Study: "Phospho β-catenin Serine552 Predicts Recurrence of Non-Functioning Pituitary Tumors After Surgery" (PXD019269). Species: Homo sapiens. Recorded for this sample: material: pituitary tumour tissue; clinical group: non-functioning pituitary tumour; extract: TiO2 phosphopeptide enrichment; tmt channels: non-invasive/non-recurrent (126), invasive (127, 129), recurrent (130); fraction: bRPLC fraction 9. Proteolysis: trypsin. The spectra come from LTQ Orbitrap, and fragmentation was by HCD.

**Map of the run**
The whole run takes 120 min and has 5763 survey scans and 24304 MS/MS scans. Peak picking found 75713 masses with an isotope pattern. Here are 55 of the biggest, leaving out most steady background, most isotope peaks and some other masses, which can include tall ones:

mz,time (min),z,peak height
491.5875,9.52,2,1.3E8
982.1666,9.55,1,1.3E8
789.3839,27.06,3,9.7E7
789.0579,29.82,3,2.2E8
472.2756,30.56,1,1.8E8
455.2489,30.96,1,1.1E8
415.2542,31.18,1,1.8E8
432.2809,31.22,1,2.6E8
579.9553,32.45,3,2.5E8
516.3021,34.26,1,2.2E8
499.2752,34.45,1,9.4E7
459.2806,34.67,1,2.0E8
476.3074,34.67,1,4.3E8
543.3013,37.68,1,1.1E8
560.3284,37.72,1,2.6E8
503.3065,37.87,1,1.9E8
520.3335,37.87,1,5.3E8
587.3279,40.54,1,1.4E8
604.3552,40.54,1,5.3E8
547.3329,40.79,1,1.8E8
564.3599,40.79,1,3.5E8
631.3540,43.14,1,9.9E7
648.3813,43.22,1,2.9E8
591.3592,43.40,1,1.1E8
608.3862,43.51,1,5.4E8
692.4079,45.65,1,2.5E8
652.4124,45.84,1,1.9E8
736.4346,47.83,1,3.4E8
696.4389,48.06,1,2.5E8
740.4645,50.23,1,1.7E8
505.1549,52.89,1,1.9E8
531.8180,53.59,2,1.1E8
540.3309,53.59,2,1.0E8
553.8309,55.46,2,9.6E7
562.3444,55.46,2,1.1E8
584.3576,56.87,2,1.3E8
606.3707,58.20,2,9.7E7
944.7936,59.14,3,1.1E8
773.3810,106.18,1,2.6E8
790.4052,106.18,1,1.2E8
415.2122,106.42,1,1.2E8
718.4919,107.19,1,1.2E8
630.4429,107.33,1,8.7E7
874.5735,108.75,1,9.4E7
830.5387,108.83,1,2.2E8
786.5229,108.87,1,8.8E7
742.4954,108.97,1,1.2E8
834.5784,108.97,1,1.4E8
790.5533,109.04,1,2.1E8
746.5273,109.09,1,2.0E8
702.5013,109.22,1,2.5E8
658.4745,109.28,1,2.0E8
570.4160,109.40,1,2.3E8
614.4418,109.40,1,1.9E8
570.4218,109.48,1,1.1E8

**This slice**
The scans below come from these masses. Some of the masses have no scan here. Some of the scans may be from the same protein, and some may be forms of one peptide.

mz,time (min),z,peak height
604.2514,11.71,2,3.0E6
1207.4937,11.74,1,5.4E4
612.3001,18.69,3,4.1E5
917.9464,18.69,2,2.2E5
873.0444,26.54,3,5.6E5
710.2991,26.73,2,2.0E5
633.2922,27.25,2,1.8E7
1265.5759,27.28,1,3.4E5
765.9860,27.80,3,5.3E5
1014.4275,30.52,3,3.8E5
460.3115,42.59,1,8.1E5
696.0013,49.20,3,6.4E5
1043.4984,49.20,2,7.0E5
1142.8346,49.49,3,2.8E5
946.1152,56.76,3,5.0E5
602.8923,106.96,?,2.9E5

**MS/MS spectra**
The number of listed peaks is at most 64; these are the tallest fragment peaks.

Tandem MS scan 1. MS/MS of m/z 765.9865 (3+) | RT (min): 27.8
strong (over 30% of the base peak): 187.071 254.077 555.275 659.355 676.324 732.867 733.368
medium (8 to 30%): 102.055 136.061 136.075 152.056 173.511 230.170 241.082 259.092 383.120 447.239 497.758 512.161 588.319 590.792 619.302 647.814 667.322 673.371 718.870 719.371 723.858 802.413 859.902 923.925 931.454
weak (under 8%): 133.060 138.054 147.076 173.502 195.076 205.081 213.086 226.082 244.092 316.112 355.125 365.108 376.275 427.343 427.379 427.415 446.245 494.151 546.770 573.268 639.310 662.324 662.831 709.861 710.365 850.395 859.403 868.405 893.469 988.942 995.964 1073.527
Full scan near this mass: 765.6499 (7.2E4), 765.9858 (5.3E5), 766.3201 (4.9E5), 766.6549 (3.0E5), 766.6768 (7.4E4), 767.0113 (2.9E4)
Peak assignments:
mz,ion
205.081,y2 +EG
446.245,b2 +[TMT6plex]-SE
588.319,b4 +AA
659.355,b5 +A
893.469,b7 +PH
447.239,b7++
497.758,b8++ +T
555.275,b9++ +D
590.792,b10++ +A
619.302,b11++ +G
647.814,b12++ +G
676.324,b13++ +G
732.867,b14++ +L
187.071,y2-H2O
316.112,y3-H2O
667.322,b13-H2O++
723.858,b14-H2O++
868.405,b17-H3PO4++
241.082,internal EE-H2O
244.092,internal DAG
259.092,internal EE
102.055,immonium E
230.170,whole tag
733.368,b14++ isotope
Sequence: [TMT6plex]-SEAAAPHTDAGGGLSS[Phospho]DEEEG (prob. 60%) / [TMT6plex]-SEAAAPHTDAGGGLS[Phospho]SDEEEG (prob. 40%)
Localization is not certain.
From: DNA repair protein complementing XP-C cells (XPC, Q01831)

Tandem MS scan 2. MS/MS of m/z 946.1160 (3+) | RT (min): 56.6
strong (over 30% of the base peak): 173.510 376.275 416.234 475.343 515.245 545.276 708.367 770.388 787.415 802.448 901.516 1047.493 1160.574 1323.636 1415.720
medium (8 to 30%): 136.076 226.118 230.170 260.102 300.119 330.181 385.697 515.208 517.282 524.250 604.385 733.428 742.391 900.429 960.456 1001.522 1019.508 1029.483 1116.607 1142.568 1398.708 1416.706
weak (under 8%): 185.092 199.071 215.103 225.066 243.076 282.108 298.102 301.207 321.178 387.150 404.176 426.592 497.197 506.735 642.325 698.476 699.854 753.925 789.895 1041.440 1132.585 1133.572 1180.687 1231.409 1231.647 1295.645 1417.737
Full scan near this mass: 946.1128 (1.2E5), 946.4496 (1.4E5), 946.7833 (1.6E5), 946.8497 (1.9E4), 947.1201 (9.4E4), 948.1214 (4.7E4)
Peak assignments:
mz,ion
376.275,y1 +K[TMT6plex]
604.385,y3 +DL
900.429,y5 +T[Phospho]D
416.234,b2 +[TMT6plex]-EG
545.276,b3 +E
642.325,b4 +P
802.448,y5-H3PO4
517.282,a3
230.170,whole tag
Sequence: [TMT6plex]-EGEPRIDINM[Oxidation]SGFNET[Phospho]DDLK[TMT6plex] at M+2 (prob. 60%)
From: Plastin-3 (PLS3, P13797), if the peptide is right

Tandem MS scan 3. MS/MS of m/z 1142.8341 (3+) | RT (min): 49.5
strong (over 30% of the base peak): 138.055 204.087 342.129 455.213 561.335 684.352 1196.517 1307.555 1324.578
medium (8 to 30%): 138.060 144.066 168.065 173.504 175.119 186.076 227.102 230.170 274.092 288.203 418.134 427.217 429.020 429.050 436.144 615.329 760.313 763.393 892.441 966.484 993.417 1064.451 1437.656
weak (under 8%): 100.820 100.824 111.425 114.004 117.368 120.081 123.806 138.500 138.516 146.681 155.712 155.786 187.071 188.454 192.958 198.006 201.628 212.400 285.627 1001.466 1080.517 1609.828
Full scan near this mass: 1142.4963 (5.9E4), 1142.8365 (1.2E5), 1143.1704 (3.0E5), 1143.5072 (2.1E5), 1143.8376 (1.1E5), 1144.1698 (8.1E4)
Peak assignments:
mz,ion
175.119,y1 +R
288.203,y2 +L
561.335,y5 +SSV
763.393,y7 +SD
892.441,y8 +E
1196.517,y11 +GC[Carbamidomethyl]S
1324.578,y12 +Q
1437.656,y13 +I
615.329,b3 +[TMT6plex]-QEQ
993.417,b6 +S[Phospho]PN
1064.451,b7 +A
1307.555,y12-NH3
1001.466,y18-H2O++
684.352,b4-H3PO4
966.484,b7-H3PO4
1080.517,b8-H3PO4
227.102,internal PE
342.129,internal PED
455.213,internal PEDL
230.170,whole tag
Sequence: [TMT6plex]-QEQS[Phospho]PNANNDQPEDLIQGC[Carbamidomethyl]SESDSSVLR (prob. 90%)
From: Nucleosome-remodeling factor subunit BPTF (BPTF, Q12830)

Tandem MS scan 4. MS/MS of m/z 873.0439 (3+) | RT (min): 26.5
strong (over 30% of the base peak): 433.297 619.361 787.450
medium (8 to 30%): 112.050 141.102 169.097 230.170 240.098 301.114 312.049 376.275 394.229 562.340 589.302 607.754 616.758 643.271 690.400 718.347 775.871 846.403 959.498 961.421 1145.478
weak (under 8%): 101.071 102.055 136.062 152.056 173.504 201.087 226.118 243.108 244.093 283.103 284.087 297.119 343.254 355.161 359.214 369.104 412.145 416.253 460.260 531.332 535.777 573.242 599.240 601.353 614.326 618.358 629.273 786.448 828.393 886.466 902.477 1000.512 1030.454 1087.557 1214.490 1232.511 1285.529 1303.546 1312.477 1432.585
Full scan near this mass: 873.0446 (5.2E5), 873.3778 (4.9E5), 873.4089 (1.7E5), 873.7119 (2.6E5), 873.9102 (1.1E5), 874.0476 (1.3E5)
Peak assignments:
mz,ion
376.275,y1 +K[TMT6plex]
433.297,y2 +G
562.340,y3 +E
619.361,y4 +G
690.400,y5 +A
787.450,y6 +P
394.229,y6++
902.477,y7 +D
959.498,y8 +G
1087.557,y9 +Q
359.214,b1 +[TMT6plex]-E
460.260,b2 +T
589.302,b3 +E
718.347,b4 +E
846.403,b5 +Q
961.421,b6 +D
601.353,y4-H2O
828.393,b5-H2O
1030.454,b7-H3PO4
1145.478,b8-H3PO4
1232.511,b9-H3PO4
1312.477,b9-H2O
1303.546,b10-H3PO4
1432.585,b11-H3PO4
141.102,internal PA-CO
169.097,internal PA
201.087,internal AE
226.118,internal PAG
244.093,internal QD
301.114,internal QGD
355.161,internal PAGE
101.071,immonium Q
102.055,immonium E
230.170,whole tag
Sequence: [TMT6plex]-ETEEQDS[Phospho]DSAEQGDPAGEGK[TMT6plex] (prob. 99%)
From: Tripartite motif-containing protein 16 (TRIM16, O95361)

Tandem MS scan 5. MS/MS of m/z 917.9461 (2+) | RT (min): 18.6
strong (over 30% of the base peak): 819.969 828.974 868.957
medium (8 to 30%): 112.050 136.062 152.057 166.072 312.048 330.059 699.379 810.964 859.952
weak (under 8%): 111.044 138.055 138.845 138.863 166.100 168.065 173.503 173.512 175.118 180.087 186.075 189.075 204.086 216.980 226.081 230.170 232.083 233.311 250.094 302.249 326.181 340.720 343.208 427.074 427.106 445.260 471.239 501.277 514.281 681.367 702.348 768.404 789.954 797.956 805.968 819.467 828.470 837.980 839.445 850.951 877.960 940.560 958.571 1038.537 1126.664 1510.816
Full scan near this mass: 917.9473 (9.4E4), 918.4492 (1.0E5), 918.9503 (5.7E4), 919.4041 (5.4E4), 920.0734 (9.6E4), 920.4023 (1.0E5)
Peak assignments:
mz,ion
175.118,y1 +R
343.208,y3 +PA
501.277,y5 +GT
699.379,y7 +PT
445.260,b2 +[TMT6plex]-SQ
326.181,y3-NH3
681.367,y7-H2O
768.404,y8-H3PO4
514.281,b3-H3PO4
1038.537,b5-H3PO4
868.957,parent-H3PO4++
230.170,whole tag
Sequence: [TMT6plex]-SQS[Phospho]K[TMT6plex]S[Phospho]PTGTPAR (prob. 85%) / [TMT6plex]-S[Phospho]QSK[TMT6plex]S[Phospho]PTGTPAR (prob. 5%)
Localization is not certain.
From: Transformer-2 protein homolog alpha (TRA2A, Q13595)

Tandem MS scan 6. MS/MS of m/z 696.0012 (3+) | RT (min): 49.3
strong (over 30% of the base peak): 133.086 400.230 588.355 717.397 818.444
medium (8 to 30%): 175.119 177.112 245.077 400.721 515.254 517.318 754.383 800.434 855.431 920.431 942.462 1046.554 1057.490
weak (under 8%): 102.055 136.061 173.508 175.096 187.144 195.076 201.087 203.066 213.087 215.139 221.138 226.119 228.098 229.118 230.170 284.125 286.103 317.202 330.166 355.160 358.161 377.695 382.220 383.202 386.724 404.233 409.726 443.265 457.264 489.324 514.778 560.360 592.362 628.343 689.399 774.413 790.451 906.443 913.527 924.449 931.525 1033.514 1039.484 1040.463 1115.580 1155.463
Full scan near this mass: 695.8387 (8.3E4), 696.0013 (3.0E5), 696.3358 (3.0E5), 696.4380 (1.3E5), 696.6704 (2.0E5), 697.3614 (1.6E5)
Peak assignments:
mz,ion
175.119,y1 +R
400.230,y3 +PQ
515.254,y4 +D
628.343,y5 +L
1155.463,y10
317.202,b1 +[TMT6plex]-S
404.233,b2 +S
517.318,b3 +L
588.355,b4 +A
717.397,b5 +E
818.444,b6 +T
931.525,b7 +L
1046.554,b8 +D
382.220,y3-H2O
383.202,y3-NH3
754.383,y7-H3PO4
377.695,y7-H3PO4++
855.431,y8-H3PO4
942.462,y9-H3PO4
1057.490,y10-H3PO4
800.434,b6-H2O
1115.580,b9-H2O
489.324,a3
560.360,a4
689.399,a5
790.451,a6
187.144,internal TL-CO
201.087,internal AE
203.066,internal DS
213.087,internal DP
215.139,internal TL
226.119,internal PQ
229.118,internal LD
330.166,internal TLD
102.055,immonium E
230.170,whole tag
Sequence: [TMT6plex]-SSLAETLDSTGS[Phospho]LDPQR (prob. 98%)
From: Solute carrier family 23 member 2 (SLC23A2, Q9UGH3)

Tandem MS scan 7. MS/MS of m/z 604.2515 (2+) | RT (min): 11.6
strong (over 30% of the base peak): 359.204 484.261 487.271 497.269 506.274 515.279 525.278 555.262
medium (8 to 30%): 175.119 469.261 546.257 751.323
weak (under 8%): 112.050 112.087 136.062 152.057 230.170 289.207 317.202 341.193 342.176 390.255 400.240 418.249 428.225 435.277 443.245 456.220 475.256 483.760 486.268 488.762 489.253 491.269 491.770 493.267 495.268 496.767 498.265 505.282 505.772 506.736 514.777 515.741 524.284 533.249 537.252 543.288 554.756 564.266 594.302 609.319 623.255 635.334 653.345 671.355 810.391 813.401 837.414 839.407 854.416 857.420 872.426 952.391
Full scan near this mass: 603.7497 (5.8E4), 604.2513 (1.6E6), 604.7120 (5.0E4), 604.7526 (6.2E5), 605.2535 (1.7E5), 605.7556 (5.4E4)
Peak assignments:
mz,ion
175.119,y1 +R
359.204,y3 +PS
623.255,y5 +PS[Phospho]
317.202,b1 +[TMT6plex]-S
418.249,b2 +T
341.193,y3-H2O
342.176,y3-NH3
428.225,y4-H3PO4
525.278,y5-H3PO4
400.240,b2-H2O
487.271,b3-H3PO4
751.323,b5-H3PO4
289.207,a1
390.255,a2
555.262,parent-H3PO4++
112.087,immonium R-NH3
230.170,whole tag
Sequence: [TMT6plex]-STS[Phospho]PS[Phospho]PSR (prob. 98%)
From: U4/U6.U5 small nuclear ribonucleoprotein 27 kDa protein (SNRNP27, Q8WVK2) (or a close relative)

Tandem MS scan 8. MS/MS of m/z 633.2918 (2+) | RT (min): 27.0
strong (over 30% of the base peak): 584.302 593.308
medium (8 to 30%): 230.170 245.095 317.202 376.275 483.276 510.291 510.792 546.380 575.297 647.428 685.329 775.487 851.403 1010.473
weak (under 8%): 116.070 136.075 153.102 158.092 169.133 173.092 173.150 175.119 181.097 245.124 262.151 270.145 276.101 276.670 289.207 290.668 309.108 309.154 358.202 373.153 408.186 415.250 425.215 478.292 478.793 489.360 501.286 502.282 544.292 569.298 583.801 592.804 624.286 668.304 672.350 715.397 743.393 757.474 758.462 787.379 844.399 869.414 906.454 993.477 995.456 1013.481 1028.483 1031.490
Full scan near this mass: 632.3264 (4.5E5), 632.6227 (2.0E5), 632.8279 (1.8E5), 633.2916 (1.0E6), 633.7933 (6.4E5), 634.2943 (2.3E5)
Peak assignments:
mz,ion
175.119,y1 +R
262.151,y2 +S
425.215,y3 +Y
685.329,y5 +PY
317.202,b1 +[TMT6plex]-S
158.092,y1-NH3
245.124,y2-NH3
408.186,y3-NH3
668.304,y5-NH3
851.403,y7-H3PO4
483.276,b3-H3PO4
743.393,b5-H3PO4
906.454,b6-H3PO4
993.477,b7-H3PO4
289.207,a1
584.302,parent-H3PO4++
624.286,parent-H2O++
136.075,immonium Y
230.170,whole tag
Sequence: [TMT6plex]-SPS[Phospho]PYYSR (prob. 95%)
From: Transformer-2 protein homolog alpha (TRA2A, Q13595) (or a close relative)

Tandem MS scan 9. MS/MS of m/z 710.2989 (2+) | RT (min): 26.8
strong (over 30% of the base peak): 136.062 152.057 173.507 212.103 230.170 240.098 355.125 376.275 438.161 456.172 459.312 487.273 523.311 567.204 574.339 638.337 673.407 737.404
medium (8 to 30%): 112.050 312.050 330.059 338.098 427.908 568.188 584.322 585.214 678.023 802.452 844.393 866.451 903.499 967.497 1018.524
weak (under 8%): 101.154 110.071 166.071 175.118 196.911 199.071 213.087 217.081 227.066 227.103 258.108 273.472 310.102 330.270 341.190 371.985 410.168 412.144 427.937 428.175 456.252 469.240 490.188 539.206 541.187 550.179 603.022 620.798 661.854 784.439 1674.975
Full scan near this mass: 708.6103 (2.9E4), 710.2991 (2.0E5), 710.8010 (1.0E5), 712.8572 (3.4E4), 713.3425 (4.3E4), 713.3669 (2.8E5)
Peak assignments:
mz,ion
376.275,y1 +K[TMT6plex]
523.311,y2 +M[Oxidation]
638.337,y3 +D
737.404,y4 +V
866.451,y5 +E
967.497,y6 +T
459.312,y2-CH4SO
574.339,y3-CH4SO
673.407,y4-CH4SO
802.452,y5-CH4SO
903.499,y6-CH4SO
1018.524,y7-CH4SO
240.098,b2-H3PO4
355.125,b3-H3PO4
456.172,b4-H3PO4
585.214,b5-H3PO4
230.170,whole tag
Sequence: [Acetyl]-S[Phospho]QDTEVDM[Oxidation]K[TMT6plex] (prob. 99%)
From: Amino acid transporter heavy chain SLC3A2 (SLC3A2, P08195)

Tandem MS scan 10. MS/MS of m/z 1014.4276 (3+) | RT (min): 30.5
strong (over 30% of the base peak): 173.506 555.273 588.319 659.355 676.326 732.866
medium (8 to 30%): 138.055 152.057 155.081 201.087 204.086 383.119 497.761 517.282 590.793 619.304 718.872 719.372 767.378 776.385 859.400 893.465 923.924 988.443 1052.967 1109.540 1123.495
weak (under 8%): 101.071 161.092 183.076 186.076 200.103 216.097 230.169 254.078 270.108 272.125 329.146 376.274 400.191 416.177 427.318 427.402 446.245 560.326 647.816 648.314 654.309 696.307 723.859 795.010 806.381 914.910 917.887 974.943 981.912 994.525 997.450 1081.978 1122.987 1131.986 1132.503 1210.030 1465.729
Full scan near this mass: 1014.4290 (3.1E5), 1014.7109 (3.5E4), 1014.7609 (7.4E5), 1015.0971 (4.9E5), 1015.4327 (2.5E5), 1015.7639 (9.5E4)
Peak assignments:
mz,ion
161.092,y2 +AA
446.245,b2 +[TMT6plex]-SE
517.282,b3 +A
588.319,b4 +A
659.355,b5 +A
893.465,b7 +PH
497.761,b8++ +T
1109.540,b9 +D
555.273,b9++
590.793,b10++ +A
619.304,b11++ +G
647.816,b12++ +G
676.326,b13++ +G
732.866,b14++ +L
776.385,b15++ +S
981.912,b18++ +S[Phospho]DE
272.125,y3-H2O
723.859,b14-H2O++
767.378,b15-H2O++
997.450,b19-H3PO4++
560.326,a4
183.076,internal EA-H2O
200.103,internal QA
201.087,internal EA
216.097,internal SQ
329.146,internal QAE
416.177,internal SQAE
101.071,immonium Q
230.169,whole tag
648.314,b12++ isotope
Sequence: [TMT6plex]-SEAAAPHTDAGGGLSS[Phospho]DEEEGTSSQAEAA (prob. 55%) / [TMT6plex]-SEAAAPHTDAGGGLS[Phospho]SDEEEGTSSQAEAA (prob. 35%)
Localization is not certain.
From: DNA repair protein complementing XP-C cells (XPC, Q01831)

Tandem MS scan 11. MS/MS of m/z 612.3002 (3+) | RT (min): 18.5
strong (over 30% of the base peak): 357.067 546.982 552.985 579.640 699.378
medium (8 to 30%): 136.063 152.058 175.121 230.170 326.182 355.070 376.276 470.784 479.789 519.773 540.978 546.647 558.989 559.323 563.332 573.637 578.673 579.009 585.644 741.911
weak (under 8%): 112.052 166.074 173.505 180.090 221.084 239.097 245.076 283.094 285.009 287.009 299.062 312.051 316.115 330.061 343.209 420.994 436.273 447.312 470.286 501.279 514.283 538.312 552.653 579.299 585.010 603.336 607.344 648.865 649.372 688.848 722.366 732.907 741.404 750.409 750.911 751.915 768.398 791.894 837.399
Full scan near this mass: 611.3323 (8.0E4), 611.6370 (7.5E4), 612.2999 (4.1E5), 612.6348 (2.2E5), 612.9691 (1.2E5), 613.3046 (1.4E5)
The same neutral mass as scan 5, in a different charge state and at about the same time. A modification may sit on another residue here, which would move the fragments between the two sites. Recurring here: scan 5's y1, y3, y5 and y7.
Peak assignments:
mz,ion
175.121,y1 +R
343.209,y3 +PA
501.279,y5 +GT
699.378,y7 +PT
326.182,y3-NH3
768.398,y8-H3PO4
563.332,y9-H3PO4++
514.283,b3-H3PO4
436.273,b4-H3PO4++
519.773,b5-H3PO4++
579.640,parent-H3PO4+++
230.170,whole tag
Sequence: [TMT6plex]-S[Phospho]QSK[TMT6plex]S[Phospho]PTGTPAR (prob. 65%) / [TMT6plex]-SQS[Phospho]K[TMT6plex]S[Phospho]PTGTPAR (prob. 35%)
Localization is not certain.
From: Transformer-2 protein homolog alpha (TRA2A, Q13595)

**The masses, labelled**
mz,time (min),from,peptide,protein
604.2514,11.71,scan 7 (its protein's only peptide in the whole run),[TMT6plex]-STS[Phospho]PS[Phospho]PSR,SNRNP27 (or a close relative) (rests on one peptide)
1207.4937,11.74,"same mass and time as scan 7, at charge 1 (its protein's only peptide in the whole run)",[TMT6plex]-STS[Phospho]PS[Phospho]PSR,SNRNP27 (or a close relative) (rests on one peptide)
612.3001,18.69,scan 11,[TMT6plex]-S[Phospho]QSK[TMT6plex]S[Phospho]PTGTPAR (site uncertain),TRA2A
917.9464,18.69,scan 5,[TMT6plex]-SQS[Phospho]K[TMT6plex]S[Phospho]PTGTPAR (site uncertain),TRA2A
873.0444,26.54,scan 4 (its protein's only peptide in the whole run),[TMT6plex]-ETEEQDS[Phospho]DSAEQGDPAGEGK[TMT6plex],TRIM16 (rests on one peptide)
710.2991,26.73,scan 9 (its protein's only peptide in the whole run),[Acetyl]-S[Phospho]QDTEVDM[Oxidation]K[TMT6plex],SLC3A2 (rests on one peptide)
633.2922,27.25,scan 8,[TMT6plex]-SPS[Phospho]PYYSR,TRA2A (or a close relative)
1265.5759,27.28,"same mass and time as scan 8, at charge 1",[TMT6plex]-SPS[Phospho]PYYSR,TRA2A (or a close relative)
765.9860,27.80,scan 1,[TMT6plex]-SEAAAPHTDAGGGLSS[Phospho]DEEEG (site uncertain),XPC
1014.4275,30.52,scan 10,[TMT6plex]-SEAAAPHTDAGGGLSS[Phospho]DEEEGTSSQAEAA (site uncertain),XPC
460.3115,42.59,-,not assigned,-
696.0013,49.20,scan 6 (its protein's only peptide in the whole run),[TMT6plex]-SSLAETLDSTGS[Phospho]LDPQR,SLC23A2 (rests on one peptide)
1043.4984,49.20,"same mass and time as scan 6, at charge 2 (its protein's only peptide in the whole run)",[TMT6plex]-SSLAETLDSTGS[Phospho]LDPQR,SLC23A2 (rests on one peptide)
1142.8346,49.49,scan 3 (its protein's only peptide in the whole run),[TMT6plex]-QEQS[Phospho]PNANNDQPEDLIQGC[Carbamidomethyl]SESDSSVLR,BPTF (rests on one peptide)
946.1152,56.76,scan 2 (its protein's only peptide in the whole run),[TMT6plex]-EGEPRIDINM[Oxidation]SGFNET[Phospho]DDLK[TMT6plex] at M+2 (uncertain),"PLS3, if the peptide is right (rests on one peptide)"
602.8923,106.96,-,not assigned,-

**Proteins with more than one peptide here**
- Scans 1 and 10: 2 peptides of DNA repair protein complementing XP-C cells (XPC, Q01831). These scans cover residues 869-897 of its 940 residues.
- Scans 5, 8 and 11: 2 peptides of Transformer-2 protein homolog alpha (TRA2A, Q13595). These scans cover residues 16-27 and 260-267 of its 282 residues. 1 of the peptides could also come from a close relative.